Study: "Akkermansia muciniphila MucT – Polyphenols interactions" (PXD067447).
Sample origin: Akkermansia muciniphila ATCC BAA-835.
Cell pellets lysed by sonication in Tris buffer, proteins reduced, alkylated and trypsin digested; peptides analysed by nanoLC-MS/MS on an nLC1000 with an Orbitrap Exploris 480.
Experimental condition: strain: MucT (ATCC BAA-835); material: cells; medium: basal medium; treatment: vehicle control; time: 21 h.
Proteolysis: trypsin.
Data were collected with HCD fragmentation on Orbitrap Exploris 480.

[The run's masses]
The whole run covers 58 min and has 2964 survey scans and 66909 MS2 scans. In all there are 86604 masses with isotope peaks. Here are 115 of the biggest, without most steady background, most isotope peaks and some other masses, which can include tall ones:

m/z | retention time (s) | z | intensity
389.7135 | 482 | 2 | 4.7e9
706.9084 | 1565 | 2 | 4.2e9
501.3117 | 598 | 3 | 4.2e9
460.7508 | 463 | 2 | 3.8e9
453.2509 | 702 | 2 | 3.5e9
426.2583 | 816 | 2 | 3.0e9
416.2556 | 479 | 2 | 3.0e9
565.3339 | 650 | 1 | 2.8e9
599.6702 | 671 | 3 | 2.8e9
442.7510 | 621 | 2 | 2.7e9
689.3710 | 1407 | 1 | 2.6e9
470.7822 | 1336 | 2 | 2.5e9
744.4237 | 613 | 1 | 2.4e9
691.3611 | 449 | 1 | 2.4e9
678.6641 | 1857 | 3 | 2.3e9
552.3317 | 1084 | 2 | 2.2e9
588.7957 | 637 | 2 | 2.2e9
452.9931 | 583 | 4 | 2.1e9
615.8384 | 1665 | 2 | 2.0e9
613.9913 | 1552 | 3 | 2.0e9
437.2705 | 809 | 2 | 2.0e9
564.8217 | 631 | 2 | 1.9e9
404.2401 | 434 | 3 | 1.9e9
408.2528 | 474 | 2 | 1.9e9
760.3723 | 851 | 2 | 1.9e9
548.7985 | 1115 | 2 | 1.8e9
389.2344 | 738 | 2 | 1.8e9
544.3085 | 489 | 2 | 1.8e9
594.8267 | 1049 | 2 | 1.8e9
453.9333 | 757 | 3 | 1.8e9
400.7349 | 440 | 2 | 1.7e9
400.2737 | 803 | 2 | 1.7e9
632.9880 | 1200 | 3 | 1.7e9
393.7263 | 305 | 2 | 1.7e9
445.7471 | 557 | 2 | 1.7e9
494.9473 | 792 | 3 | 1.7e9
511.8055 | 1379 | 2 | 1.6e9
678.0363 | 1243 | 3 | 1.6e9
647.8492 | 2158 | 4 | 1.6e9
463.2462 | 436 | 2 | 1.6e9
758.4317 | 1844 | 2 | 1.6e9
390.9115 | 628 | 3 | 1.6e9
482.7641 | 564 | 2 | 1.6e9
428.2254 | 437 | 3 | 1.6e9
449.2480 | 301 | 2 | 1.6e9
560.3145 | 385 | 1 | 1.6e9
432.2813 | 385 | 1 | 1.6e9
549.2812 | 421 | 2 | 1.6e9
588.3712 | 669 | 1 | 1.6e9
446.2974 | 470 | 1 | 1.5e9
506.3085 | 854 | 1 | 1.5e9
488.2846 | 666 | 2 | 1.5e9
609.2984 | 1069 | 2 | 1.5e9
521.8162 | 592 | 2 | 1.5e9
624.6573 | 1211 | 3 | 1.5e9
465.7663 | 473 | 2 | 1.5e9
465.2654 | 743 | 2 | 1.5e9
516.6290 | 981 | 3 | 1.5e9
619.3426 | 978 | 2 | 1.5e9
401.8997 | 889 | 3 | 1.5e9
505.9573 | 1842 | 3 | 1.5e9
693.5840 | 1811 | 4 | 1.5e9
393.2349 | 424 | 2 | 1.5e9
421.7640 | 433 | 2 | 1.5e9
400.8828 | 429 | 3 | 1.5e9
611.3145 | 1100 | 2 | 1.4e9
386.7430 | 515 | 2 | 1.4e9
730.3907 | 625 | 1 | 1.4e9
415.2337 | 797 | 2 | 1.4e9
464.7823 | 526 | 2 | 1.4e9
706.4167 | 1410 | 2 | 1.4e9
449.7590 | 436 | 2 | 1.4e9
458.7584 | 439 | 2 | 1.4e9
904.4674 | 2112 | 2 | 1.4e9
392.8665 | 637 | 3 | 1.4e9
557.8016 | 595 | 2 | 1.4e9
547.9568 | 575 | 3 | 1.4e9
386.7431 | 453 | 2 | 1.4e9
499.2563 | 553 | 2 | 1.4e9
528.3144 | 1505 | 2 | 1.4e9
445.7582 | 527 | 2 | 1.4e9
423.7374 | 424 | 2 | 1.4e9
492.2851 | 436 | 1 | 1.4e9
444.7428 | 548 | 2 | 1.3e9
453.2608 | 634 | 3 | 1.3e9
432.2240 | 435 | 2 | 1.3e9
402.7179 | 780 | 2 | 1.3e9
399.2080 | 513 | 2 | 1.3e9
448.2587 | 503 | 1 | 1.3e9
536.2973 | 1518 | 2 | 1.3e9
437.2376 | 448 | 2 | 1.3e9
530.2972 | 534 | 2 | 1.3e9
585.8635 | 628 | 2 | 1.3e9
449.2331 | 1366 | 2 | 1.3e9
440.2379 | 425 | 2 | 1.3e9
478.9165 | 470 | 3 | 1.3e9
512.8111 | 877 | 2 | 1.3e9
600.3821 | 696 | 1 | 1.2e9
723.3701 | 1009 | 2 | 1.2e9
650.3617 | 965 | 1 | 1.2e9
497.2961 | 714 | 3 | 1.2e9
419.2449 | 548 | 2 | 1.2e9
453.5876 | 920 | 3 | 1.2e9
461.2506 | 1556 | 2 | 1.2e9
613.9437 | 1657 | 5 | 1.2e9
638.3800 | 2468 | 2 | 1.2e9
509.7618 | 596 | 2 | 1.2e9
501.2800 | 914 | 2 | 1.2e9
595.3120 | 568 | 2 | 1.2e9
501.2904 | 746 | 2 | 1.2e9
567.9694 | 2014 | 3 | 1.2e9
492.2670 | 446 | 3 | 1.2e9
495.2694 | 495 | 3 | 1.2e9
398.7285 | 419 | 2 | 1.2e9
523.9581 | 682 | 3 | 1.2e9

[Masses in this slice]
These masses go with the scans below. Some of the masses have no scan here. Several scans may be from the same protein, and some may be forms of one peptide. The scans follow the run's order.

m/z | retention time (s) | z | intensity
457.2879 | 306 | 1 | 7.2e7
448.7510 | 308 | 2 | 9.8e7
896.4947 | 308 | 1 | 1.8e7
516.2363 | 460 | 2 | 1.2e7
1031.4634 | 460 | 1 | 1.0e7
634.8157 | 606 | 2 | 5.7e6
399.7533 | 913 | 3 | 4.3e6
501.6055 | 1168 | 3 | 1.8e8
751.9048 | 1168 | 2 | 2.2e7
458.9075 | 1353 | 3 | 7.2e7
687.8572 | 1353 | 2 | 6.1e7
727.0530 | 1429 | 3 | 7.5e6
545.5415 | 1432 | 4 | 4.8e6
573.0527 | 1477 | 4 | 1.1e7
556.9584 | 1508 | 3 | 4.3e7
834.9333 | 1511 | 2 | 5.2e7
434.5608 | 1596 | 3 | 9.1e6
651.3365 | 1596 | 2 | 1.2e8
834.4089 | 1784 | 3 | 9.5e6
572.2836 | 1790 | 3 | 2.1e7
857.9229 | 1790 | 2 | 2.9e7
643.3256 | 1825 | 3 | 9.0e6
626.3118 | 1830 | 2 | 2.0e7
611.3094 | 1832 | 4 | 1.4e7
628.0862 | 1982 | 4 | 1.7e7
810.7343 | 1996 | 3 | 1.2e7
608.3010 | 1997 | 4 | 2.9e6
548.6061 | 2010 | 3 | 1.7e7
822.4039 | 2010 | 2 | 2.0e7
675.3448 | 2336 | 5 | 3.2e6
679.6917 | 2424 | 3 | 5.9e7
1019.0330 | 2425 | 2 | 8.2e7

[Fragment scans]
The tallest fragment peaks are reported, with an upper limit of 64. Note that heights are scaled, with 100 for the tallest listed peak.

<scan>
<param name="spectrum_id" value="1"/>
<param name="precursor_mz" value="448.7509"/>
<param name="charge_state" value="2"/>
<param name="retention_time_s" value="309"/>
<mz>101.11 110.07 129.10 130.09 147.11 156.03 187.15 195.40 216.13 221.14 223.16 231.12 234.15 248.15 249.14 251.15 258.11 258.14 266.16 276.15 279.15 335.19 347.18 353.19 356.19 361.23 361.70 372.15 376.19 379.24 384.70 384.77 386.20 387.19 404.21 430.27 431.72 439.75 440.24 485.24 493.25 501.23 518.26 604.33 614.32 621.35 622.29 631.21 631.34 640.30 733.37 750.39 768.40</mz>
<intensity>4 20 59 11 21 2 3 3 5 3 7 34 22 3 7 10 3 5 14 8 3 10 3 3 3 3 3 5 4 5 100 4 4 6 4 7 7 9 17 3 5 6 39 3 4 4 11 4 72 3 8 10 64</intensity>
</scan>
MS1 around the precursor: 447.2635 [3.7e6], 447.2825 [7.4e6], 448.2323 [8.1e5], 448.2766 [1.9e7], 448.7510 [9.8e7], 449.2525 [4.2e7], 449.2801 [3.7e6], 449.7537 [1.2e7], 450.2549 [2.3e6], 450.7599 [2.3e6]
Peaks accounted for: {"a1": 101.11, "immonium H": 110.07, "y1-H2O": 129.10, "y1-NH3": 130.09, "y1": 147.11, "int(HI-CO)": 223.16, "b2-H2O": 248.15, "b2-NH3": 249.14, "int(HI)": 251.15, "int(QE)": 258.11, "y2-H2O": 258.14, "b2": 266.16, "y2": 276.15, "int(INQ)": 356.19, "b3-H2O": 361.23, "int(NQE)": 372.15, "y6-NH3 2+": 376.19, "b3": 379.24, "y6 2+": 384.70, "y3-H2O": 386.20, "y3-NH3": 387.19, "y3": 404.21, "precursor-H2O 2+": 439.75, "precursor-NH3 2+": 440.24, "int(INQE)": 485.24, "int(HINQ)": 493.25, "y4-NH3": 501.23, "y4": 518.26, "y5-NH3": 614.32, "b5": 621.35, "y5": 631.34, "b6-NH3": 733.37, "b6": 750.39, "y6": 768.40}
Ranking:
#1 KHINQEK [99%]
Protein: Thioredoxin domain (Amuc_1841, B2UN47)

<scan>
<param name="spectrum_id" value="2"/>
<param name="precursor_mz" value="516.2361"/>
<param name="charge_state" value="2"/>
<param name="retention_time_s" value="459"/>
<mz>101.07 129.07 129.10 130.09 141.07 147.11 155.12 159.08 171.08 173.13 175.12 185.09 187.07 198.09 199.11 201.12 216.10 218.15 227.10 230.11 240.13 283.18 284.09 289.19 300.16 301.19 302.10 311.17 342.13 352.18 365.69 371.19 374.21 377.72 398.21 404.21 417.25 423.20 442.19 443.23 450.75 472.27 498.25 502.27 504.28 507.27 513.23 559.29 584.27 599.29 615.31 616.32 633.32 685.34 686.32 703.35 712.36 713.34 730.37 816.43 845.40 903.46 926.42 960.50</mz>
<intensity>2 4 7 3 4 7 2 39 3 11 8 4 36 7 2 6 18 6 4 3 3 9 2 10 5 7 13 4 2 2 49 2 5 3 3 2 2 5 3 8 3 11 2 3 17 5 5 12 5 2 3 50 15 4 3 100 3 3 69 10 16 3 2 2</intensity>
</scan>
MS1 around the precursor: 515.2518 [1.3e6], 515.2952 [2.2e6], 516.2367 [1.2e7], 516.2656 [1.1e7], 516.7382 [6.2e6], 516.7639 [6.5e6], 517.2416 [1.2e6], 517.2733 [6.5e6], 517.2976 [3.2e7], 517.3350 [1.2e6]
Peaks accounted for: {"immonium Q": 101.07, "y1-H2O": 129.10, "y1-NH3": 130.09, "y1": 147.11, "a2": 159.08, "b2": 187.07, "int(SQ-H2O)": 198.09, "int(PE-CO)": 199.11, "y2-NH3": 201.12, "int(SQ)": 216.10, "y2": 218.15, "int(PE)": 227.10, "b3-H2O": 284.09, "y3": 289.19, "b3": 302.10, "int(DPE)": 342.13, "y7 2+": 365.69, "y4": 417.25, "y8 2+": 423.20, "int(PESQ)": 442.19, "y5": 504.28, "int(PESQA)": 513.23, "int(PESQAA)": 584.27, "y6-H2O": 615.31, "y6": 633.32, "y7-H2O": 712.36, "y7-NH3": 713.34, "y7": 730.37, "y8": 845.40}
Ranking:
#1 DADPESQAAK [99%]
Protein: Thioredoxin domain (Amuc_1841, B2UN47)

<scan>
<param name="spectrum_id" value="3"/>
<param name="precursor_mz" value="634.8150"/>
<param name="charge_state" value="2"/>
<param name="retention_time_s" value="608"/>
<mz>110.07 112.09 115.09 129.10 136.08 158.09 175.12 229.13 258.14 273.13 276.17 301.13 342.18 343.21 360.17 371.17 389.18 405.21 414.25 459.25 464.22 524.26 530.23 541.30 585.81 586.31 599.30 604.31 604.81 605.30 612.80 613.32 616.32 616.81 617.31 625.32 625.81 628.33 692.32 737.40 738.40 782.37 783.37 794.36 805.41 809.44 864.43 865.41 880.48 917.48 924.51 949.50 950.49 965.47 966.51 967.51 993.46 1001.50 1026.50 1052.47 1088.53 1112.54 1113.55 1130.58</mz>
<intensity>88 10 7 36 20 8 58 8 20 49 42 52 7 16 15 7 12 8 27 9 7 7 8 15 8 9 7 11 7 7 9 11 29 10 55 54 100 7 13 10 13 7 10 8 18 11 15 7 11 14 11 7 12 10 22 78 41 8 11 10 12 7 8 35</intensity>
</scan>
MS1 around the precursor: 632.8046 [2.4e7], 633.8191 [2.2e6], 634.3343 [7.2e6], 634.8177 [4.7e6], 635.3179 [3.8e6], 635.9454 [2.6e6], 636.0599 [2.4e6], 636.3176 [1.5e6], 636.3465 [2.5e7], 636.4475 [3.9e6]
Peaks accounted for: {"immonium R-NH3": 112.09, "immonium Y": 136.08, "y1-NH3": 158.09, "y1": 175.12, "y2": 276.17, "y3": 405.21, "int(SGRL)": 414.25, "b4": 464.22, "precursor-H2O 2+": 625.81, "y6": 692.32, "y7": 805.41, "b8": 864.43, "a9": 965.47, "b9": 993.46, "y9-NH3": 1001.50, "y10-NH3": 1088.53}
Ranking:
#1 YSGRLSAEETR [50%]
#2 YSGRISAEETR [50%]
The sequence fits with Ile and with Leu.
Protein: Thioredoxin domain (Amuc_1841, B2UN47)

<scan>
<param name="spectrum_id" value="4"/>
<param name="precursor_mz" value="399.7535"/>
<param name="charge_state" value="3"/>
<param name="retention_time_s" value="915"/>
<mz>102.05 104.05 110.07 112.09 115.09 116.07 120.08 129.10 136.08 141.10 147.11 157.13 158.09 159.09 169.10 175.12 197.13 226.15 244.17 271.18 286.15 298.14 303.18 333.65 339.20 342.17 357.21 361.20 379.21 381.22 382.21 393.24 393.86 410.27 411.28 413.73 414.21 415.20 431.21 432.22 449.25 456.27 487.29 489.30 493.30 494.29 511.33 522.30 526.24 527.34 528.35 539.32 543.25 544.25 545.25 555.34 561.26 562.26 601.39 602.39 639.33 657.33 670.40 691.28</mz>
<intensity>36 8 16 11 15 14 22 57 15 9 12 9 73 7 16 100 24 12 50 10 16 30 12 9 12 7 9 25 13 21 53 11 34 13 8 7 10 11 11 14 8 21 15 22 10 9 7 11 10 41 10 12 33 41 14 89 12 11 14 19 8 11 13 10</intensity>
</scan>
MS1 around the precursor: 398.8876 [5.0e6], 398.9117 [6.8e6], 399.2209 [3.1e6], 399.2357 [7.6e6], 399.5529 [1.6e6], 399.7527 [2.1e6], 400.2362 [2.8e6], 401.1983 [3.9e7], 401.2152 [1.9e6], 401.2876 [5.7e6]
Peaks accounted for: no ion series assigned
Ranking: no confident match

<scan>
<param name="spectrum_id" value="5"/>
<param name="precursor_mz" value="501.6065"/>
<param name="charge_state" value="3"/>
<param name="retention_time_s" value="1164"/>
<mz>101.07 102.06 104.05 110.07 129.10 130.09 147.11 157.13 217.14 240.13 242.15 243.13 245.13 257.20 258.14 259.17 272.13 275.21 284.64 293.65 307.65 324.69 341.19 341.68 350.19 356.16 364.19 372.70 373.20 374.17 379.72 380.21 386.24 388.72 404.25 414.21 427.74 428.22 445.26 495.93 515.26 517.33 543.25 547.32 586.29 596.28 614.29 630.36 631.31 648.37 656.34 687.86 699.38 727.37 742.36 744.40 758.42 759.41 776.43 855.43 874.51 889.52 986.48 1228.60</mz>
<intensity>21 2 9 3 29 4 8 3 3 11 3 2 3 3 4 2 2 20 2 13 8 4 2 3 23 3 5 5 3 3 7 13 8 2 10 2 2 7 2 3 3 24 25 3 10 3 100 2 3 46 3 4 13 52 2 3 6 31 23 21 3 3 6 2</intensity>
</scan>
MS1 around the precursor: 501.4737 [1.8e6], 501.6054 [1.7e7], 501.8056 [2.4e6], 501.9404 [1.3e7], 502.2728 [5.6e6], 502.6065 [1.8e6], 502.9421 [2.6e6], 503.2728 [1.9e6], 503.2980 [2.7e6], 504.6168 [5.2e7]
Peaks accounted for: {"a2": 101.07, "immonium E": 102.06, "immonium M": 104.05, "y1-H2O": 129.10, "y1-NH3": 130.09, "y1": 147.11, "int(ML-CO)": 217.14, "int(EK-H2O)": 240.13, "int(LQ)": 242.15, "int(LE)": 243.13, "int(ML)": 245.13, "y2-H2O": 257.20, "int(EK)": 258.14, "y4 2+": 259.17, "b5 2+": 272.13, "y2": 275.21, "b6 2+": 307.65, "y5 2+": 324.69, "int(MLE-H2O)": 356.16, "b7 2+": 364.19, "int(MLE)": 374.17, "y6-H2O 2+": 379.72, "y6-NH3 2+": 380.21, "y3-H2O": 386.24, "y6 2+": 388.72, "y3": 404.25, "b4": 414.21, "b8 2+": 428.22, "y7 2+": 445.26, "precursor-NH3 3+": 495.93, "a5": 515.26, "y4": 517.33, "b5": 543.25, "a6": 586.29, "b6-H2O": 596.28, "b6": 614.29, "y5": 648.37, "a7": 699.38, "b7": 727.37, "y6-H2O": 758.42, "y6-NH3": 759.41, "y6": 776.43, "b8": 855.43, "y7": 889.52, "b9": 986.48, "b11": 1228.60}
Ranking:
#1 AGREEALQMLEKK [99%]
Protein: Thioredoxin domain (Amuc_1841, B2UN47)

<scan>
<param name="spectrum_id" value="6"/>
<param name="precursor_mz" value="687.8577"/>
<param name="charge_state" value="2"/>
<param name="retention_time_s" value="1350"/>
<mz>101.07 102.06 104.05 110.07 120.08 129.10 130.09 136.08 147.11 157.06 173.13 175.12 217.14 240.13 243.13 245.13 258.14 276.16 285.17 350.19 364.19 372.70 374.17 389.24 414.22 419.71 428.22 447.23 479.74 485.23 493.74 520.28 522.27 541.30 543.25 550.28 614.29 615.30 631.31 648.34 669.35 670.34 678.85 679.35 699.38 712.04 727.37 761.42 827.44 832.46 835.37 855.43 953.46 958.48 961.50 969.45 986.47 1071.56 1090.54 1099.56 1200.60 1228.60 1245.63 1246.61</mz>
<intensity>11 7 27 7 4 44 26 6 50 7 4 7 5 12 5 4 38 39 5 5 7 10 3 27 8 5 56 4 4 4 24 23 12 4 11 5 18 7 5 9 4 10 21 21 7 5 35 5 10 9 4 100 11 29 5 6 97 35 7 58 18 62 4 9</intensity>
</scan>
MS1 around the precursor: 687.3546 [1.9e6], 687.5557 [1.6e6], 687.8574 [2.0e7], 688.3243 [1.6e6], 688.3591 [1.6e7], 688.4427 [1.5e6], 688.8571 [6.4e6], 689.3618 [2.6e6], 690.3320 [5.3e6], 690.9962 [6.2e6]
Against scan 5, the neutral mass is about 128.10 Da lighter. The peaks in common include scan 5's b6, b7, b7 2+, b8, b8 2+, b9, b11 and y1. Shifted by that mass: that scan's y3 to 276.16 (y2 here), y4 to 389.24 (y3 here), y5 to 520.28 (y4 here), y6 to 648.34 (y5 here), y7 to 761.42 (y6 here).
Peaks accounted for: {"a2": 101.07, "immonium E": 102.06, "immonium M": 104.05, "y1-H2O": 129.10, "y1-NH3": 130.09, "y1": 147.11, "int(ML-CO)": 217.14, "int(LE)": 243.13, "int(ML)": 245.13, "y2-H2O": 258.14, "y2": 276.16, "b3": 285.17, "b7 2+": 364.19, "y6-NH3 2+": 372.70, "int(MLE)": 374.17, "y3": 389.24, "b8-NH3 2+": 419.71, "b8 2+": 428.22, "b9-NH3 2+": 485.23, "b9 2+": 493.74, "y4": 520.28, "b5": 543.25, "b10 2+": 550.28, "b6": 614.29, "y5-NH3": 631.31, "y5": 648.34, "precursor-H2O 2+": 678.85, "precursor-NH3 2+": 679.35, "a7": 699.38, "b7": 727.37, "y6": 761.42, "a8": 827.44, "y7": 832.46, "b8": 855.43, "a9": 958.48, "y8": 961.50, "b9-NH3": 969.45, "b9": 986.47, "a10": 1071.56, "y9": 1090.54, "b10": 1099.56, "a11": 1200.60, "b11": 1228.60}
Ranking:
#1 AGREEALQMLEK [99%]
Protein: Thioredoxin domain (Amuc_1841, B2UN47)

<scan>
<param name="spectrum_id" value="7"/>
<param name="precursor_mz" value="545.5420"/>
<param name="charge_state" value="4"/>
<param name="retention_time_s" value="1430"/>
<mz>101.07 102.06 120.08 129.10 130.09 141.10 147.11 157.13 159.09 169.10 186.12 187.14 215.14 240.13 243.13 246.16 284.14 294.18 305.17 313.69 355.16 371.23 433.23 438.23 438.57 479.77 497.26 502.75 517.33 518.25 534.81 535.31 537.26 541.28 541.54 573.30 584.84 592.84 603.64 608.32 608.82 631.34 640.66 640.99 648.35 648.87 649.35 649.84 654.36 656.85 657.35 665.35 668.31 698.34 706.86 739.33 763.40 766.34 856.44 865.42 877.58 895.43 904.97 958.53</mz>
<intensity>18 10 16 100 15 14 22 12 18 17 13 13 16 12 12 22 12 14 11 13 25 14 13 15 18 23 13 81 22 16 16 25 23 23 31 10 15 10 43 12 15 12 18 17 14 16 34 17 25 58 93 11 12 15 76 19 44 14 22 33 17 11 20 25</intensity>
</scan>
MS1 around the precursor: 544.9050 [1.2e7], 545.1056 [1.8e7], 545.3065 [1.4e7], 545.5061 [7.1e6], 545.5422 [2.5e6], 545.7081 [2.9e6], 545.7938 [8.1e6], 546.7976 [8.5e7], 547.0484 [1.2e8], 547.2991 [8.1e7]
Peaks accounted for: {"immonium Q": 101.07, "immonium E": 102.06, "y1-H2O": 129.10, "y1-NH3": 130.09, "y1": 147.11, "immonium W": 159.09, "b3": 371.23, "y10 3+": 433.23, "precursor-NH3 4+": 541.28, "precursor-NH3 4+ isotope": 541.54, "y14 3+": 603.64, "y5": 631.34, "y10 2+": 649.35, "b5": 654.36, "y11-NH3 2+": 698.34, "y11 2+": 706.86, "y12 2+": 763.40, "y13 2+": 856.44, "y14 2+": 904.97}
Ranking:
#1 KLEPWIDNMRKHINQEK [99%]
Protein: Thioredoxin domain (Amuc_1841, B2UN47)

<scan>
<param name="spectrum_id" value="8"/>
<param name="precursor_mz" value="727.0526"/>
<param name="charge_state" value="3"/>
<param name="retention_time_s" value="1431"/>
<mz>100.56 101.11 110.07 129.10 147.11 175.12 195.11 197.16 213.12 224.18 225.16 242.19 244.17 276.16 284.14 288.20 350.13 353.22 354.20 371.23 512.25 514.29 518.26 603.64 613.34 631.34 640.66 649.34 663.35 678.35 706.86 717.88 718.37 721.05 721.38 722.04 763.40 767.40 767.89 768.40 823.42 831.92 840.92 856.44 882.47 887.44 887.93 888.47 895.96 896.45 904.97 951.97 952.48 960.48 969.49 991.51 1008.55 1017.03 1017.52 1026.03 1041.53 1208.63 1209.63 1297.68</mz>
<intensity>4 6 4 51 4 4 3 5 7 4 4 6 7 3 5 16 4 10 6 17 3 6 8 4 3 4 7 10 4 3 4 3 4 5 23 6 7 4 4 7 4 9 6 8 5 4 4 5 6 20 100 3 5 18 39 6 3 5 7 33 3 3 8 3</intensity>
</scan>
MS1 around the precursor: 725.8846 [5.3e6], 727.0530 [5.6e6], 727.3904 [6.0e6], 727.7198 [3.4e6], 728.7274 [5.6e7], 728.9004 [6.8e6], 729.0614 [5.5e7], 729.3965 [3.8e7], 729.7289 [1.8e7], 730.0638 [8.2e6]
Same neutral mass as scan 7, in a different charge state and at about the same time. Shared peaks include that scan's y1, y5, y10 2+, y11 2+, y12 2+, y13 2+, y14 2+ and y14 3+.
Peaks accounted for: {"a1": 101.11, "immonium H": 110.07, "y1-H2O": 129.10, "y1": 147.11, "b2-H2O": 224.18, "b2-NH3": 225.16, "b2": 242.19, "y2": 276.16, "int(PW)": 284.14, "b3-H2O": 353.22, "b3-NH3": 354.20, "b3": 371.23, "int(PWID)": 512.25, "y4": 518.26, "y14 3+": 603.64, "y5-H2O": 613.34, "y5": 631.34, "y10 2+": 649.34, "y11 2+": 706.86, "precursor-H2O 3+": 721.05, "precursor-NH3 3+": 721.38, "y12 2+": 763.40, "y6": 768.40, "y13 2+": 856.44, "b7": 882.47, "b14 2+": 888.47, "y14-H2O 2+": 895.96, "y14-NH3 2+": 896.45, "y14 2+": 904.97, "y15-H2O 2+": 960.48, "y15 2+": 969.49, "b16 2+": 1017.03, "y16-NH3 2+": 1017.52, "y16 2+": 1026.03, "y10": 1297.68}
Ranking:
#1 KLEPWIDNMRKHINQEK [99%]
Protein: Thioredoxin domain (Amuc_1841, B2UN47)

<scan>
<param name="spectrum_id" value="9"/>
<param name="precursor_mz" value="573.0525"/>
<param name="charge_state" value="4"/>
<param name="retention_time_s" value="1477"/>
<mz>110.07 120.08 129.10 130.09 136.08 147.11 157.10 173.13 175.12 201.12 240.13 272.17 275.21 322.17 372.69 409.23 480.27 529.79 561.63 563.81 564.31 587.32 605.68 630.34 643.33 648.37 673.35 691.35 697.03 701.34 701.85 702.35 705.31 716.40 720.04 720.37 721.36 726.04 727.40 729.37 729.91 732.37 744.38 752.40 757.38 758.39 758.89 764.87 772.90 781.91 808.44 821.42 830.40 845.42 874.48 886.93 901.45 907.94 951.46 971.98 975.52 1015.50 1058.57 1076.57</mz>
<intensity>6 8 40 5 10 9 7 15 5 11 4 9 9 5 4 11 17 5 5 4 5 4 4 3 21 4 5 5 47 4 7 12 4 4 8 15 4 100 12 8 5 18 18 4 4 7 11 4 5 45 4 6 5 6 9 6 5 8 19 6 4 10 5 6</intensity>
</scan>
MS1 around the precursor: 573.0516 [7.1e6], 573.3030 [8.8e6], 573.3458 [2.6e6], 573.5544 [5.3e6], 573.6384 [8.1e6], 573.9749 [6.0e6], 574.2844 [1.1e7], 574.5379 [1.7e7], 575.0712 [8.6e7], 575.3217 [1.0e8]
Peaks accounted for: {"y1-H2O": 129.10, "y1-NH3": 130.09, "y1": 147.11, "a2": 173.13, "b2": 201.12, "y2": 275.21, "y15 3+": 587.32, "y16 3+": 630.34, "y5": 648.37, "y17 3+": 673.35, "y18 3+": 697.03, "y19 3+": 726.04, "b14 2+": 757.38, "b15 2+": 821.42, "b16 2+": 886.93}
Ranking:
#1 LSAEETRAGREEALQMLEKK [50%]
#2 ISAEETRAGREEALQMLEKK [50%]
The sequence fits with Ile and with Leu.
Protein: Thioredoxin domain (Amuc_1841, B2UN47)
Probably mixed in: GVVSRIDFTTYAHPR/3 at m/z 573.64, with b2 157.10, y1 175.12, y2 272.17, y3 409.23, y4 480.27, y5 643.33, y6 744.38, y7 845.42, b8 874.48, b10 1076.57

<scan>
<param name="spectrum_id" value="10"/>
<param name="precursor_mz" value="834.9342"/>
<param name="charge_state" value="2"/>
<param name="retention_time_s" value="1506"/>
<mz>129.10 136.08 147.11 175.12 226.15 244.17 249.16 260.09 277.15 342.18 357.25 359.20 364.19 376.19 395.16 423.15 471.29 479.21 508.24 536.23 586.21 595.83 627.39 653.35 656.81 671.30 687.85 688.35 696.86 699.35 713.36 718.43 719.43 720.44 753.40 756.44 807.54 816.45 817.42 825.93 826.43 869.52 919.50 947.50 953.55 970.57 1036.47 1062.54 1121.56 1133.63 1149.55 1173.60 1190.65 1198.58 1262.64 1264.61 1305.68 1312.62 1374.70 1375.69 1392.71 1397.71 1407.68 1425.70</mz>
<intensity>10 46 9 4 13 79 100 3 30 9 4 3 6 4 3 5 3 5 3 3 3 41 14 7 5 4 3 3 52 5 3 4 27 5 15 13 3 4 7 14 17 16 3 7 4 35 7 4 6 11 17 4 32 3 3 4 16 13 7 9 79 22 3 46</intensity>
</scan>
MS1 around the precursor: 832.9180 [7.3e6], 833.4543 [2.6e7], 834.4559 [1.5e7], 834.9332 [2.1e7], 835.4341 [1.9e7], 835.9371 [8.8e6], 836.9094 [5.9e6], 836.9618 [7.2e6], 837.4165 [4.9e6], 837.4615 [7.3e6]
Peaks accounted for: {"y1-H2O": 129.10, "immonium Y": 136.08, "y1": 147.11, "y2-H2O": 226.15, "y2": 244.17, "a2": 249.16, "int(SDG)": 260.09, "b2": 277.15, "y3": 357.25, "b3": 364.19, "int(SDGY)": 423.15, "y4": 471.29, "b4": 479.21, "a5": 508.24, "b5": 536.23, "y10 2+": 595.83, "y5": 627.39, "y11 2+": 653.35, "b11 2+": 656.81, "y12-H2O 2+": 687.85, "y12-NH3 2+": 688.35, "y12 2+": 696.86, "b12 2+": 713.36, "y13 2+": 753.40, "y6": 756.44, "precursor-H2O 2+": 825.93, "precursor-NH3 2+": 826.43, "y7": 869.52, "y8-NH3": 953.55, "y8": 970.57, "y9": 1133.63, "y10": 1190.65, "b10": 1198.58, "y11": 1305.68, "b11": 1312.62, "y12-H2O": 1374.70, "y12-NH3": 1375.69, "y12": 1392.71, "a12": 1397.71, "b12-H2O": 1407.68, "b12": 1425.70}
Ranking:
#1 YISDGYTLERNLPK [99%]
Protein: Thioredoxin domain (Amuc_1841, B2UN47)

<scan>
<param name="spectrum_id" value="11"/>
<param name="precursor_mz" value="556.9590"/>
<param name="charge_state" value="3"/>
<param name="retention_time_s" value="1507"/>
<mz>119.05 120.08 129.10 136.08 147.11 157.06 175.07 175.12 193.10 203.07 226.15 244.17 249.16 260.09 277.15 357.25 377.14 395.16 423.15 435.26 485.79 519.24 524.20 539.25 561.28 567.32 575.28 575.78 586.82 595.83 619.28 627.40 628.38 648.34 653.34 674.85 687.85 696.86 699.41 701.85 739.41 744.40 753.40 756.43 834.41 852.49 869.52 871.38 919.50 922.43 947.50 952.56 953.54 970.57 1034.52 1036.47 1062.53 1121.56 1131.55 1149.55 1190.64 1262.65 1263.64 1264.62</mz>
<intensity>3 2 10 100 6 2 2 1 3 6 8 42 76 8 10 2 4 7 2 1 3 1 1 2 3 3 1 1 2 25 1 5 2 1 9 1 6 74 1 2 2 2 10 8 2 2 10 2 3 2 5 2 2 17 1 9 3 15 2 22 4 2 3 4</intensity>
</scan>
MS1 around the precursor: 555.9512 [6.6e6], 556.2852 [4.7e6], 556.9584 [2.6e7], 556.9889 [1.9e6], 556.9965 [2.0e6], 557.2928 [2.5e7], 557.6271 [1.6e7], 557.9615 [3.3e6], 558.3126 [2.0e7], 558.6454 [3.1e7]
The same neutral mass as scan 10, in a different charge state and at about the same time. Recurring here: scan 10's y6, y7, y8, y10, y10 2+, y11 2+, y12 2+ and y13 2+.
Peaks accounted for: {"y1-H2O": 129.10, "immonium Y": 136.08, "y1": 147.11, "int(SD-CO)": 175.07, "int(SD)": 203.07, "y2-H2O": 226.15, "y2": 244.17, "a2": 249.16, "int(SDG)": 260.09, "b2": 277.15, "y3": 357.25, "int(SDGY)": 423.15, "y7 2+": 435.26, "y8 2+": 485.79, "y9 2+": 567.32, "y10-H2O 2+": 586.82, "y10 2+": 595.83, "y5": 627.40, "y11 2+": 653.34, "y12-H2O 2+": 687.85, "y12 2+": 696.86, "y6-NH3": 739.41, "y13-H2O 2+": 744.40, "y13 2+": 753.40, "y6": 756.43, "y7-NH3": 852.49, "y7": 869.52, "y8-H2O": 952.56, "y8-NH3": 953.54, "y8": 970.57, "y10": 1190.64}
Ranking:
#1 YISDGYTLERNLPK [99%]
Protein: Thioredoxin domain (Amuc_1841, B2UN47)

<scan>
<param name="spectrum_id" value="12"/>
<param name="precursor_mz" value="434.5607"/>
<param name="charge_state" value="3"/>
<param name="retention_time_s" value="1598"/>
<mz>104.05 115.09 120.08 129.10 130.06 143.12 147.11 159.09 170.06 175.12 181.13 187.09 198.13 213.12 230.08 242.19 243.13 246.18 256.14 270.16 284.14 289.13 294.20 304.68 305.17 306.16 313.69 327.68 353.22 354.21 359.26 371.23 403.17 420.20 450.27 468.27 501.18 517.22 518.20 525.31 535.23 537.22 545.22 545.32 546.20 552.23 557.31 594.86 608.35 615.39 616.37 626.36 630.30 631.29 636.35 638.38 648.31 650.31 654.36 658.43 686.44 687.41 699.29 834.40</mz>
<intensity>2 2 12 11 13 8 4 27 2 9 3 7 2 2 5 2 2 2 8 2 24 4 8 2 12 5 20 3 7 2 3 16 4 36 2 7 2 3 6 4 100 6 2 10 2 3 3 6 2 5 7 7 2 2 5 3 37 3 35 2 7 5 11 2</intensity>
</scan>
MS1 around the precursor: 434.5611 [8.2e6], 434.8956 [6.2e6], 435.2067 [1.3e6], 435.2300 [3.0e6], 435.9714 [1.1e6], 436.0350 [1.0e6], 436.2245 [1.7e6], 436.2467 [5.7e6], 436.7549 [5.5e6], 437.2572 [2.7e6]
Compared with scan 8, the neutral mass is about 877.48 Da lighter. Shared peaks include scan 8's b2 and b3. Moved by the same mass: that scan's y10 to 420.20 (y3 here).
Peaks accounted for: {"immonium M": 104.05, "immonium W": 159.09, "y1": 175.12, "int(DN)": 230.08, "b2": 242.19, "int(LE)": 243.13, "int(PW-CO)": 256.14, "int(PW)": 284.14, "y2-NH3": 289.13, "y2": 306.16, "b5 2+": 327.68, "b3-H2O": 353.22, "b3": 371.23, "y3-NH3": 403.17, "y3": 420.20, "b4-H2O": 450.27, "y4-H2O": 517.22, "y4-NH3": 518.20, "y4": 535.23, "a5": 626.36, "y5-H2O": 630.30, "b5-H2O": 636.35, "y5": 648.31, "b5": 654.36, "y6": 834.40}
Ranking:
#1 KLEPWIDNMR [99%]
Protein: Thioredoxin domain (Amuc_1841, B2UN47)

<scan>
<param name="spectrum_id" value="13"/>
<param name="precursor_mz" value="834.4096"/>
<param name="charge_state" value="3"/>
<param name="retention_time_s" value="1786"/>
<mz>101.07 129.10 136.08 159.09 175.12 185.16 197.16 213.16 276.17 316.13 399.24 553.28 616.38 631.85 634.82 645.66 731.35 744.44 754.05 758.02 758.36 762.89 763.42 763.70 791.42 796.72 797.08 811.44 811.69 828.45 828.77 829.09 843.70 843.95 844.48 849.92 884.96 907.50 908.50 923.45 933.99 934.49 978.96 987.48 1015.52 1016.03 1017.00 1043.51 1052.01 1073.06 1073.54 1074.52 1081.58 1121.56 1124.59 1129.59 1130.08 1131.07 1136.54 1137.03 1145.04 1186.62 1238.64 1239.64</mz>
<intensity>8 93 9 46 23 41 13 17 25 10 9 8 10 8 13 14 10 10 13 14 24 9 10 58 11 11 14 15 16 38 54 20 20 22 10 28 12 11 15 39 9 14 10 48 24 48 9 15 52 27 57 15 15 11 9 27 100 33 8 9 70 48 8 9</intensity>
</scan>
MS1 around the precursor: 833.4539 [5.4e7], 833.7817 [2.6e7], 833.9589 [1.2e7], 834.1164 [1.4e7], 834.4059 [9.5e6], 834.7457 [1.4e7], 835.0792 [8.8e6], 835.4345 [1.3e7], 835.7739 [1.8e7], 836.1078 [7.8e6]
Peaks accounted for: {"immonium Q": 101.07, "immonium Y": 136.08, "immonium W": 159.09, "y1": 175.12, "a2": 185.16, "b2": 213.16, "y2": 276.17, "b3": 399.24, "y10 2+": 553.28, "y11 2+": 634.82, "y13 2+": 762.89, "y18 3+": 763.70, "y19 3+": 796.72, "y14 2+": 849.92, "y15 2+": 923.45, "y16-NH3 2+": 978.96, "y16 2+": 987.48, "y17 2+": 1052.01, "y18 2+": 1145.04}
Ranking:
#1 LVWEQFC[Propionamide]QKYSGRLSAEETR [90%]
Protein: Thioredoxin domain (Amuc_1841, B2UN47)

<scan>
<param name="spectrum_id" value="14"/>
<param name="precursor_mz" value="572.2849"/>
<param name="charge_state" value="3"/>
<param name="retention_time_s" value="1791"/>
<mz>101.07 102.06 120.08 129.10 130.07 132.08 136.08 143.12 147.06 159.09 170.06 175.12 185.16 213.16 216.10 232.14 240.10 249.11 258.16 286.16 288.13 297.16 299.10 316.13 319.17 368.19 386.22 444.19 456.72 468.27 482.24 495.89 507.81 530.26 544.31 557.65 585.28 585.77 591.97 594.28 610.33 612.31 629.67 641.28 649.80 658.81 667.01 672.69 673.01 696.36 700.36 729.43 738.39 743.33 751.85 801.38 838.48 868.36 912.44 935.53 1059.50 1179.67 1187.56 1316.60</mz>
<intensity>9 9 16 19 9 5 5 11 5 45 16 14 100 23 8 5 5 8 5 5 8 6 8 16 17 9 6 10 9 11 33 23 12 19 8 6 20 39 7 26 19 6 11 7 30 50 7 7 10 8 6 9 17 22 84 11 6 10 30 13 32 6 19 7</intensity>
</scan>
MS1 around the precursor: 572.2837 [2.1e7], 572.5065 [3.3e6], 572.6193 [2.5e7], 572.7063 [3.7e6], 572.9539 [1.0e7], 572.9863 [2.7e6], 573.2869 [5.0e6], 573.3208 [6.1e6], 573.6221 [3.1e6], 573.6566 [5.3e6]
Compared with scan 13, this peptide measures about 786.37 Da lighter. The peaks in common include that scan's b2 and y1. Shifted by that mass, divided by the ion's charge: that scan's y14 2+ to 456.72 (y7 2+ here), y15 2+ to 530.26 (y8 2+ here), y16 2+ to 594.28 (y9 2+ here), y17 2+ to 658.81 (y10 2+ here), y18 2+ to 751.85 (y11 2+ here).
Peaks accounted for: {"immonium Q": 101.07, "immonium E": 102.06, "immonium F": 120.08, "immonium Y": 136.08, "immonium W": 159.09, "y1": 175.12, "a2": 185.16, "b2": 213.16, "y2": 232.14, "int(VW-CO)": 258.16, "int(VW)": 286.16, "int(WE-CO)": 288.13, "y5-NH3 2+": 297.16, "int(WE)": 316.13, "y3": 319.17, "int(WEQ)": 444.19, "y7 2+": 456.72, "y4": 482.24, "y8 2+": 530.26, "y9-H2O 2+": 585.28, "y9-NH3 2+": 585.77, "y9 2+": 594.28, "y5": 610.33, "y10-H2O 2+": 649.80, "y10 2+": 658.81, "y6": 738.39, "y11-NH3 2+": 743.33, "y11 2+": 751.85, "y12 2+": 801.38, "y7": 912.44, "y8": 1059.50, "y9": 1187.56, "y10": 1316.60}
Ranking:
#1 LVWEQFC[Propionamide]QKYSGR [90%]
Protein: Thioredoxin domain (Amuc_1841, B2UN47)

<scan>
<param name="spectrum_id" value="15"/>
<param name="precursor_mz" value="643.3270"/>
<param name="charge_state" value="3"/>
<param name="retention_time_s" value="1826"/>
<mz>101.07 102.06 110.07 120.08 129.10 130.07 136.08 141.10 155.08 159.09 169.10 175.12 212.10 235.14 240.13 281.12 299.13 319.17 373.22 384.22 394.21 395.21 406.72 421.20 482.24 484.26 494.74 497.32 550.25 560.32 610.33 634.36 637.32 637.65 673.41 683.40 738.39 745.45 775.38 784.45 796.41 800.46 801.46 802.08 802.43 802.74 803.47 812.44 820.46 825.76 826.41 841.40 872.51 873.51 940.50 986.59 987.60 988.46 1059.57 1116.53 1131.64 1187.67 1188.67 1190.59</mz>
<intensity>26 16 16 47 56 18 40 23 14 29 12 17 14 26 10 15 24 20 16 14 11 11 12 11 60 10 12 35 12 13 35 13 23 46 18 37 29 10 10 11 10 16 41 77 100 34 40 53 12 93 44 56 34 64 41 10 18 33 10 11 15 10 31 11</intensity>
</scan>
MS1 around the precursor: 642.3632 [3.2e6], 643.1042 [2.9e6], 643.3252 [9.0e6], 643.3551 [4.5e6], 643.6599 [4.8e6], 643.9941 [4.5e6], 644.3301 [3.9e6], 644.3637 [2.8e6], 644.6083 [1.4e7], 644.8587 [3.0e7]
Relative to scan 14, this peptide measures about 213.13 Da heavier. The peaks in common include scan 14's y1, y3, y4, y5 and y6.
Peaks accounted for: {"a1": 101.07, "immonium E": 102.06, "immonium F": 120.08, "immonium Y": 136.08, "immonium W": 159.09, "y1": 175.12, "y3": 319.17, "b6 2+": 406.72, "y7 2+": 421.20, "y4": 482.24, "y8 2+": 494.74, "b4": 497.32, "y9-NH3 2+": 550.25, "y5": 610.33, "precursor-H2O 3+": 637.32, "precursor-NH3 3+": 637.65, "b5": 683.40, "y6": 738.39, "a6": 784.45, "b6": 812.44, "y7": 841.40, "b7": 940.50, "y8": 988.46, "y9": 1116.53, "b9": 1190.59}
Ranking:
#1 QRLVWEQFCQKYSGR [99%]
Protein: Thioredoxin domain (Amuc_1841, B2UN47)

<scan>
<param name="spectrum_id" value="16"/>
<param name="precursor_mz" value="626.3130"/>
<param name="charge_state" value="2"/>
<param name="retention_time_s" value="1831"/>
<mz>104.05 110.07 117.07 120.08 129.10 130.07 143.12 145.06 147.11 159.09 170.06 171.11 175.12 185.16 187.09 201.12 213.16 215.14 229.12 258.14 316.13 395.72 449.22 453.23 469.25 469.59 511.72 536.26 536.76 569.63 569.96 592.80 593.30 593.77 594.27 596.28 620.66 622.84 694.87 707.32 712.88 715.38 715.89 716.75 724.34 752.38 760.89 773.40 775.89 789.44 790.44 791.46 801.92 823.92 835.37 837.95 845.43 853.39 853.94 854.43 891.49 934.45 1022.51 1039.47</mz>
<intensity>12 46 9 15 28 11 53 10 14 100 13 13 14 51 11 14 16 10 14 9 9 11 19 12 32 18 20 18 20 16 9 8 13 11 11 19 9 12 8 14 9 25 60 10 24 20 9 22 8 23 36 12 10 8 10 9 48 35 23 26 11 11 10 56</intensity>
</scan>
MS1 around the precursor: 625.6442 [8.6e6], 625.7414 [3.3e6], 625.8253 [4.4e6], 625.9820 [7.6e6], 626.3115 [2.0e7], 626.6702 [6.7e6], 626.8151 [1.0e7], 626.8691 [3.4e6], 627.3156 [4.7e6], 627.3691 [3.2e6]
Relative to scan 14, this peptide measures about 463.22 Da lighter. Recurring here: that scan's b2. Moved by the same mass: scan 14's y5 to 147.11 (y1 here), y7 to 449.22 (y3 here), y8 to 596.28 (y4 here), y9 to 724.34 (y5 here), y10 to 853.39 (y6 here).
Peaks accounted for: {"immonium F": 120.08, "y1-H2O": 129.10, "y1": 147.11, "immonium W": 159.09, "a2": 185.16, "b2": 213.16, "y2-NH3": 258.14, "y3": 449.22, "y7-NH3 2+": 511.72, "y4": 596.28, "y5-NH3": 707.32, "y5": 724.34, "y6-H2O": 835.37, "y6": 853.39, "y7": 1039.47}
Ranking:
#1 LVWEQFC[Propionamide]QK [75%]
#2 another sequence or form [25%]
Protein: Thioredoxin domain (Amuc_1841, B2UN47), if the peptide is right

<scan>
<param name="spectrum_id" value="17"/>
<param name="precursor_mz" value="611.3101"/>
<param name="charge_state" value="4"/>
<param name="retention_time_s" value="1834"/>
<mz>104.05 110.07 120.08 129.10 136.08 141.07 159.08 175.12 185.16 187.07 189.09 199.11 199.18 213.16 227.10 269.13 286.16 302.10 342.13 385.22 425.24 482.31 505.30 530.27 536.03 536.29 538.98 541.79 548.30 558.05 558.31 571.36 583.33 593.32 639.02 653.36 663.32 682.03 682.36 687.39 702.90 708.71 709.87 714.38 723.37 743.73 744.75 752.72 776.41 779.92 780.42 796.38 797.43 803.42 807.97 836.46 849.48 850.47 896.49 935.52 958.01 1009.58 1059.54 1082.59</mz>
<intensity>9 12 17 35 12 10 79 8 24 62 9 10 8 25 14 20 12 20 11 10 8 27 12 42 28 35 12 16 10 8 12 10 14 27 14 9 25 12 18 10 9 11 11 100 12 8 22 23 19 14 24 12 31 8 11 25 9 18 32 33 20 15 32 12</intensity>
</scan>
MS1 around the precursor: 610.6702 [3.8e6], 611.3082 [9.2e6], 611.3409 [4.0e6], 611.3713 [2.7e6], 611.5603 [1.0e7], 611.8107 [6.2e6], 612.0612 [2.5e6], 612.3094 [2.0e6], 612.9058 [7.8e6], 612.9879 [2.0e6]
Peaks accounted for: {"immonium M": 104.05, "y1-H2O": 129.10, "a2": 159.08, "b2": 187.07, "b3": 302.10, "int(DPE)": 342.13, "y8 2+": 530.27, "y18 4+": 536.03, "y18 4+ isotope": 536.29, "y4": 548.30, "y16 3+": 639.02, "y5": 663.32, "y17 3+": 682.03, "y17 3+ isotope": 682.36, "y18 3+": 714.38, "y19 3+": 752.72, "y6": 776.41, "y14 2+": 850.47, "y16 2+": 958.01, "y8": 1059.54}
Ranking:
#1 DADPESQAAKKLEPWIDNMRK [90%]
Protein: Thioredoxin domain (Amuc_1841, B2UN47)

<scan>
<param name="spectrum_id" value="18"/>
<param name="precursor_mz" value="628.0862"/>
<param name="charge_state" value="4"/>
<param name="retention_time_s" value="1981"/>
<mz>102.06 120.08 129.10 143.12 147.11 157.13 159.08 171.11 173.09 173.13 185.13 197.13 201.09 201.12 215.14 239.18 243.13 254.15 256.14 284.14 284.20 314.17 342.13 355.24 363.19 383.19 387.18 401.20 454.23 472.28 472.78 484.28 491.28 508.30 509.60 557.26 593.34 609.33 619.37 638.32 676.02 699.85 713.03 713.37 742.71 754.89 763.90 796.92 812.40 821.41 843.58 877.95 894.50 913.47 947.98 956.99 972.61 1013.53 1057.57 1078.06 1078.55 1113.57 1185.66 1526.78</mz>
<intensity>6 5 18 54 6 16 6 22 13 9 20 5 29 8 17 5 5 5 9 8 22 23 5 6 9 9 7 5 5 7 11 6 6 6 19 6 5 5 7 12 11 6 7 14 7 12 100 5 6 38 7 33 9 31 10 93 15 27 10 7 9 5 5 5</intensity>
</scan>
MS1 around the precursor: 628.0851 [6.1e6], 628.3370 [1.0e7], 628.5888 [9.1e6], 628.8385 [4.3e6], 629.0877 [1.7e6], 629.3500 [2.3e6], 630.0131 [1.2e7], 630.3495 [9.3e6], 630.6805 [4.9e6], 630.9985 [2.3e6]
Peaks accounted for: {"immonium E": 102.06, "immonium F": 120.08, "y1-H2O": 129.10, "a2": 143.12, "y1": 147.11, "int(IA-CO)": 157.13, "int(SA)": 159.08, "b2": 171.11, "y3-H2O 2+": 173.09, "int(IS-CO)": 173.13, "int(IA)": 185.13, "int(AE)": 201.09, "int(IS)": 201.12, "int(EI-CO)": 215.14, "int(EI)": 243.13, "b3": 284.20, "int(IAE)": 314.17, "int(DPE)": 342.13, "b4": 355.24, "y3": 363.19, "int(AEIS)": 401.20, "b5": 484.28, "y4": 491.28, "y13 3+": 509.60, "y10 2+": 593.34, "y5": 619.37, "y17 3+": 638.32, "y18 3+": 676.02, "y20 3+": 742.71, "y13-H2O 2+": 754.89, "y13 2+": 763.90, "y14-H2O 2+": 812.40, "y14 2+": 821.41, "y15 2+": 877.95, "y8": 894.50, "y16 2+": 913.47, "y17-H2O 2+": 947.98, "y17 2+": 956.99, "y18 2+": 1013.53, "y9": 1057.57, "y19 2+": 1078.06, "y20 2+": 1113.57, "y10": 1185.66, "y13": 1526.78}
Ranking:
#1 GLIAEISALDPEDKYGFAKKSEK [99%]
Protein: Thioredoxin domain (Amuc_1841, B2UN47)

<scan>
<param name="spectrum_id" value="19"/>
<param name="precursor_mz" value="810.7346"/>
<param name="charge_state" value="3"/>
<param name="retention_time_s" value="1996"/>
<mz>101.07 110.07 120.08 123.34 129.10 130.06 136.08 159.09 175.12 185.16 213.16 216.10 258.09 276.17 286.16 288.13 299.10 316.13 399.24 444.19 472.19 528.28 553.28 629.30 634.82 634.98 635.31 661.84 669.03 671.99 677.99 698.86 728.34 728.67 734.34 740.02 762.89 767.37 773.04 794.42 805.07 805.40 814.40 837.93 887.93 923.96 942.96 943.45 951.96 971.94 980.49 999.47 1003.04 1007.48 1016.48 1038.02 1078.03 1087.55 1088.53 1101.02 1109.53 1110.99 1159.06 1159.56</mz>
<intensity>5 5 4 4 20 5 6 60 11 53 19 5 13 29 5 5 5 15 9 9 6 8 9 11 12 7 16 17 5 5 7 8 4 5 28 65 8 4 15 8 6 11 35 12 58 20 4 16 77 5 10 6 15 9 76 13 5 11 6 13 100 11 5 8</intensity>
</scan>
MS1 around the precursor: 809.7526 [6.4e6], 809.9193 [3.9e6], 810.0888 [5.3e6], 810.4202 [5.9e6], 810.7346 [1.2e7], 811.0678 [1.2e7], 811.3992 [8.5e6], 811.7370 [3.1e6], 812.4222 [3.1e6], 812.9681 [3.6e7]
Compared with scan 13, the neutral mass is about 71.02 Da lighter. Shared peaks include that scan's b2, b3, y1, y2, y10 2+, y11 2+ and y13 2+. Moved by the same mass, divided by the ion's charge: scan 13's y14 2+ to 814.40, y15 2+ to 887.93, y16 2+ to 951.96, y17 2+ to 1016.48, y18 2+ to 1109.53.
Peaks accounted for: {"immonium Q": 101.07, "immonium F": 120.08, "immonium Y": 136.08, "immonium W": 159.09, "y1": 175.12, "a2": 185.16, "b2": 213.16, "y2": 276.17, "int(VW)": 286.16, "int(WE-CO)": 288.13, "int(WE)": 316.13, "b3": 399.24, "int(WEQ)": 444.19, "b4": 528.28, "y10 2+": 553.28, "y11 2+": 634.82, "y11 2+ isotope": 635.31, "y17 3+": 677.99, "y12 2+": 698.86, "y18 3+": 740.02, "y13 2+": 762.89, "y19 3+": 773.04, "y7": 805.40, "y14 2+": 814.40, "y15 2+": 887.93, "y16-H2O 2+": 942.96, "y16-NH3 2+": 943.45, "y16 2+": 951.96, "y17-H2O 2+": 1007.48, "y17 2+": 1016.48, "b18 2+": 1078.03, "y10-H2O": 1087.55, "y10-NH3": 1088.53, "y18-NH3 2+": 1101.02, "y18 2+": 1109.53, "y19 2+": 1159.06, "y19 2+ isotope": 1159.56}
Ranking:
#1 LVWEQFCQKYSGRLSAEETR [99%]
Protein: Thioredoxin domain (Amuc_1841, B2UN47)

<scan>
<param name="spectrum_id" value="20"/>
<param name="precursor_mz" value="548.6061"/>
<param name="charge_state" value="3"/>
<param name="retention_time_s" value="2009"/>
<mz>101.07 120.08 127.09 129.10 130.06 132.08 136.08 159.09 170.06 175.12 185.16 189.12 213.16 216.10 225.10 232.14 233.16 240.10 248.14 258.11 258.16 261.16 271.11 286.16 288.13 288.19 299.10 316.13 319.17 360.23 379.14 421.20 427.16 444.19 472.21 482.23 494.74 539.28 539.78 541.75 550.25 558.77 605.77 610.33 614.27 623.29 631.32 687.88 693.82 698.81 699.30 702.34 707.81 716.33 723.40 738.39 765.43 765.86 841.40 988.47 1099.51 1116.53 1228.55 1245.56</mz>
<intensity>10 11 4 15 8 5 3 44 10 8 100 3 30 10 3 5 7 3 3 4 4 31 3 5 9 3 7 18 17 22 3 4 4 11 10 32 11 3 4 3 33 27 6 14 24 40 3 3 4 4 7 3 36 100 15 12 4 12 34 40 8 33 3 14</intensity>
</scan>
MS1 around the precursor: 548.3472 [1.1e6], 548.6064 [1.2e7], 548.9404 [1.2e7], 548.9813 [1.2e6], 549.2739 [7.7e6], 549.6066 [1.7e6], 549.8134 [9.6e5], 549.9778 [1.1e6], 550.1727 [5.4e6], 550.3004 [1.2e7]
Compared with scan 14, this peptide measures about 71.04 Da lighter. The peaks in common include that scan's b2, y1, y2, y3, y4, y5 and y6. Moved by the same mass, divided by the ion's charge: that scan's y7 to 841.40, y7 2+ to 421.20, y8 to 988.47, y8 2+ to 494.74, y9 to 1116.53.
Peaks accounted for: {"immonium Q": 101.07, "immonium F": 120.08, "immonium Y": 136.08, "immonium W": 159.09, "y1": 175.12, "a2": 185.16, "b2": 213.16, "y2": 232.14, "int(EQ-H2O)": 240.10, "int(EQ)": 258.11, "int(VW-CO)": 258.16, "int(VW)": 286.16, "int(WE-CO)": 288.13, "int(WE)": 316.13, "y3": 319.17, "int(QFC)": 379.14, "y7 2+": 421.20, "int(WEQ)": 444.19, "y4": 482.23, "y8 2+": 494.74, "y9-NH3 2+": 550.25, "y9 2+": 558.77, "y5": 610.33, "y10 2+": 623.29, "y11-NH3 2+": 707.81, "y11 2+": 716.33, "y6": 738.39, "y12 2+": 765.86, "y7": 841.40, "y8": 988.47, "y9-NH3": 1099.51, "y9": 1116.53, "y10-NH3": 1228.55, "y10": 1245.56}
Ranking:
#1 LVWEQFCQKYSGR [99%]
Protein: Thioredoxin domain (Amuc_1841, B2UN47)

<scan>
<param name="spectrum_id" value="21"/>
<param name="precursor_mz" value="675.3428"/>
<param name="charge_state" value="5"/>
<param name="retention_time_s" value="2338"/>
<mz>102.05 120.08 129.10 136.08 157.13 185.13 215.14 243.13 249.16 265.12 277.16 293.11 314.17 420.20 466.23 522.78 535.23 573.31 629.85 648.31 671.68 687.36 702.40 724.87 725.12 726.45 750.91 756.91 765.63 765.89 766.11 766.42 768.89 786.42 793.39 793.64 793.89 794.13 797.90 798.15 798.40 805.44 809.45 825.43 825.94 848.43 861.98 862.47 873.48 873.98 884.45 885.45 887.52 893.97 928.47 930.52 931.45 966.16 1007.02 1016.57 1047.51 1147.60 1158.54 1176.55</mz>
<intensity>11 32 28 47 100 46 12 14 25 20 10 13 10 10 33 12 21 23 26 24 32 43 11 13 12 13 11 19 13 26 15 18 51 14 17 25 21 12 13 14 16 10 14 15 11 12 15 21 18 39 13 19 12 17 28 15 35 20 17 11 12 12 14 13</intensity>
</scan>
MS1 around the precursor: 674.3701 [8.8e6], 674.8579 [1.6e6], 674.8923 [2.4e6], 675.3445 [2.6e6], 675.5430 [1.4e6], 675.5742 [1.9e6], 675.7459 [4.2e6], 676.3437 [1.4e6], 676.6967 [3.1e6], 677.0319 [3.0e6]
Relative to scan 12, this peptide measures about 2071.02 Da heavier. The peaks in common include scan 12's y3, y4 and y5.
Peaks accounted for: {"immonium E": 102.05, "immonium Y": 136.08, "a2": 157.13, "b2": 185.13, "b3": 314.17, "y3": 420.20, "y7 2+": 466.23, "y4": 535.23, "y5": 648.31, "y17 3+": 671.68, "y12 2+": 750.91, "y13 2+": 786.42, "b14 2+": 793.89, "y23 3+": 885.45, "y15 2+": 893.97, "y24 3+": 928.47, "y7": 931.45, "y25 3+": 966.16, "y17 2+": 1007.02}
Ranking:
#1 ALEYLEIARDADPESQAAKKLEPWIDNMR [90%]
Protein: Thioredoxin domain (Amuc_1841, B2UN47)

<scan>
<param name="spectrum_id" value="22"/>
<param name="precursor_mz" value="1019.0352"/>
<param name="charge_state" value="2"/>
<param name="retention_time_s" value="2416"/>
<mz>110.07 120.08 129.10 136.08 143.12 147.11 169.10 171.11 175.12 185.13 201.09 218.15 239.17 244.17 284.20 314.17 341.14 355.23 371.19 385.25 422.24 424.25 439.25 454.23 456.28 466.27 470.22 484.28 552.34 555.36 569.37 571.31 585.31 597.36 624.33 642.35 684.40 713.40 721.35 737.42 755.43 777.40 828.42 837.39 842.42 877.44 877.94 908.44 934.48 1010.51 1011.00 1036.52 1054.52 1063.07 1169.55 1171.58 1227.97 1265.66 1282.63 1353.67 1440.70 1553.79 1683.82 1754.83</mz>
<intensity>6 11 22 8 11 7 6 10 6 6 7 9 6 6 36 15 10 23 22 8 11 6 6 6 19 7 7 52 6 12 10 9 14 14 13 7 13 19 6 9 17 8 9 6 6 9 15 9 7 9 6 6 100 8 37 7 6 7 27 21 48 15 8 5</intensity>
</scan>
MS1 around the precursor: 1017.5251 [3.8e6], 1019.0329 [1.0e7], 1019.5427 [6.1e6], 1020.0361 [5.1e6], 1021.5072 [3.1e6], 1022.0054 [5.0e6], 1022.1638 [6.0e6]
Against scan 18, this peptide measures about 472.26 Da lighter. The peaks in common include that scan's b2, b3, b4, b5 and y1. Moved by the same mass, divided by the ion's charge: that scan's y8 to 422.24 (y4 here), y9 to 585.31 (y5 here), y10 to 713.40 (y6 here), y13 to 1054.52 (y9 here), y18 2+ to 777.40 (y14 2+ here).
Peaks accounted for: {"immonium F": 120.08, "y1-H2O": 129.10, "immonium Y": 136.08, "a2": 143.12, "y1": 147.11, "b2": 171.11, "int(IA)": 185.13, "int(AE)": 201.09, "y2": 218.15, "b3": 284.20, "int(IAE)": 314.17, "b4": 355.23, "y4": 422.24, "a5": 456.28, "b5-H2O": 466.27, "int(PEDK)": 470.22, "b5": 484.28, "a6": 569.37, "y5": 585.31, "b6": 597.36, "b7": 684.40, "y6": 713.40, "b8-H2O": 737.42, "b8": 755.43, "y14 2+": 777.40, "y7": 828.42, "y16 2+": 877.44, "y16 2+ isotope": 877.94, "precursor-NH3 2+": 1010.51, "y9-H2O": 1036.52, "y9": 1054.52, "y10": 1169.55, "y11": 1282.63, "y12": 1353.67, "y13": 1440.70, "y14": 1553.79}
Ranking:
#1 GLIAEISALDPEDKYGFAK [99%]
Protein: Thioredoxin domain (Amuc_1841, B2UN47)

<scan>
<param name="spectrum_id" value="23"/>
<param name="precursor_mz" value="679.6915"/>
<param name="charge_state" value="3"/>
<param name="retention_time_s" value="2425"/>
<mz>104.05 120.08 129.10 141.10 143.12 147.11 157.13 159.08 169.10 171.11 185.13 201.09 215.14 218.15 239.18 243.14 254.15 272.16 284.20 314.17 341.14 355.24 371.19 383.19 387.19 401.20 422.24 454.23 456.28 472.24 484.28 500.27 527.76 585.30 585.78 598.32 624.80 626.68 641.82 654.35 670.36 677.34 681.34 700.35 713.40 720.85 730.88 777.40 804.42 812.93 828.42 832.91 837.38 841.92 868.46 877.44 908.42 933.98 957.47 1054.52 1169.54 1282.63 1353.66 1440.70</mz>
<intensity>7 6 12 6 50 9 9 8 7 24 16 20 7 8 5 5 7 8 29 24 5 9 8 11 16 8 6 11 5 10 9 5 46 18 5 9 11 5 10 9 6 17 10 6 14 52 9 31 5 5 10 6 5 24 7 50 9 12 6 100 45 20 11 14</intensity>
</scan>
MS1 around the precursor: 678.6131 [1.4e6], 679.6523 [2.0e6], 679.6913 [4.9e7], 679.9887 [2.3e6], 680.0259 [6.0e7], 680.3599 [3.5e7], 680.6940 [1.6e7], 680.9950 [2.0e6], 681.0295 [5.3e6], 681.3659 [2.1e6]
The same neutral mass as scan 22, at another charge and at about the same time. The peaks in common include that scan's y7, y9, y10, y11, y12, y13, y14 2+ and y16 2+.
Peaks accounted for: {"immonium F": 120.08, "y1-H2O": 129.10, "a2": 143.12, "y1": 147.11, "int(IA-CO)": 157.13, "int(SA)": 159.08, "b2": 171.11, "int(IA)": 185.13, "int(AE)": 201.09, "int(EI-CO)": 215.14, "y2": 218.15, "int(EI)": 243.14, "int(ISA-H2O)": 254.15, "int(ISA)": 272.16, "b3": 284.20, "int(IAE)": 314.17, "b4": 355.24, "int(SALD)": 387.19, "int(AEIS)": 401.20, "y4": 422.24, "a5": 456.28, "b5": 484.28, "y9 2+": 527.76, "y5": 585.30, "y11 2+": 641.82, "y12 2+": 677.34, "y6": 713.40, "y13 2+": 720.85, "y14 2+": 777.40, "y7": 828.42, "y15-H2O 2+": 832.91, "y15 2+": 841.92, "y16 2+": 877.44, "y17 2+": 933.98, "y8": 957.47, "y9": 1054.52, "y10": 1169.54, "y11": 1282.63, "y12": 1353.66, "y13": 1440.70}
Ranking:
#1 GLIAEISALDPEDKYGFAK [99%]
Protein: Thioredoxin domain (Amuc_1841, B2UN47)

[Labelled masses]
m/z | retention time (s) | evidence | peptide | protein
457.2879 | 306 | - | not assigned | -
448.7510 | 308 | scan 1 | KHINQEK | Thioredoxin domain (B2UN47)
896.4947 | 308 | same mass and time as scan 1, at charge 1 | KHINQEK | Thioredoxin domain (B2UN47)
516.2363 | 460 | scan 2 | DADPESQAAK | Thioredoxin domain (B2UN47)
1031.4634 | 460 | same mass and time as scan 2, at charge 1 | DADPESQAAK | Thioredoxin domain (B2UN47)
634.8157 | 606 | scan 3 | YSGRLSAEETR (I or L uncertain) | Thioredoxin domain (B2UN47)
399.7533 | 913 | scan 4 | not assigned | -
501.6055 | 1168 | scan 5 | AGREEALQMLEKK | Thioredoxin domain (B2UN47)
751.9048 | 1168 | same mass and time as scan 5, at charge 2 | AGREEALQMLEKK | Thioredoxin domain (B2UN47)
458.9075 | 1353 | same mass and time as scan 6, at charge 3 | AGREEALQMLEK | Thioredoxin domain (B2UN47)
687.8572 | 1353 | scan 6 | AGREEALQMLEK | Thioredoxin domain (B2UN47)
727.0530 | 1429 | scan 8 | KLEPWIDNMRKHINQEK | Thioredoxin domain (B2UN47)
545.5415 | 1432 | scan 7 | KLEPWIDNMRKHINQEK | Thioredoxin domain (B2UN47)
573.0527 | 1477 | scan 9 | LSAEETRAGREEALQMLEKK (I or L uncertain) | Thioredoxin domain (B2UN47)
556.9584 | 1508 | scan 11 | YISDGYTLERNLPK | Thioredoxin domain (B2UN47)
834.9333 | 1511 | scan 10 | YISDGYTLERNLPK | Thioredoxin domain (B2UN47)
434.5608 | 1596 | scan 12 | KLEPWIDNMR | Thioredoxin domain (B2UN47)
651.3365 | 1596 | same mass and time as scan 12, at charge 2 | KLEPWIDNMR | Thioredoxin domain (B2UN47)
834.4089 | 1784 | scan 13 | LVWEQFC[Propionamide]QKYSGRLSAEETR | Thioredoxin domain (B2UN47)
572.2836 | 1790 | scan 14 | LVWEQFC[Propionamide]QKYSGR | Thioredoxin domain (B2UN47)
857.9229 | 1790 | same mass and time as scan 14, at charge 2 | LVWEQFC[Propionamide]QKYSGR | Thioredoxin domain (B2UN47)
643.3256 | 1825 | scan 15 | QRLVWEQFCQKYSGR | Thioredoxin domain (B2UN47)
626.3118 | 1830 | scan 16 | LVWEQFC[Propionamide]QK (uncertain) | Thioredoxin domain (B2UN47), if the peptide is right
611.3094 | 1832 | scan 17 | DADPESQAAKKLEPWIDNMRK | Thioredoxin domain (B2UN47)
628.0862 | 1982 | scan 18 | GLIAEISALDPEDKYGFAKKSEK | Thioredoxin domain (B2UN47)
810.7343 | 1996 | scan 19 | LVWEQFCQKYSGRLSAEETR | Thioredoxin domain (B2UN47)
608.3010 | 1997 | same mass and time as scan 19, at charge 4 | LVWEQFCQKYSGRLSAEETR | Thioredoxin domain (B2UN47)
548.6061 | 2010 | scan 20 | LVWEQFCQKYSGR | Thioredoxin domain (B2UN47)
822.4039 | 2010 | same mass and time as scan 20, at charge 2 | LVWEQFCQKYSGR | Thioredoxin domain (B2UN47)
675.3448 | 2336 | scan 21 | ALEYLEIARDADPESQAAKKLEPWIDNMR | Thioredoxin domain (B2UN47)
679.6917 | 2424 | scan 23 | GLIAEISALDPEDKYGFAK | Thioredoxin domain (B2UN47)
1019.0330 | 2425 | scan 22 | GLIAEISALDPEDKYGFAK | Thioredoxin domain (B2UN47)

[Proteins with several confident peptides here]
- Scans 1, 2, 3, 5, 6, 7, 8, 9, 10, 11, 12, 13, 14, 15, 17, 18, 19, 20, 21, 22 and 23: 16 peptides of Thioredoxin domain (Amuc_1841, B2UN47). These scans cover residues 189-211, 218-252 and 265-314 of its 314 residues. Scan 16 may belong here too.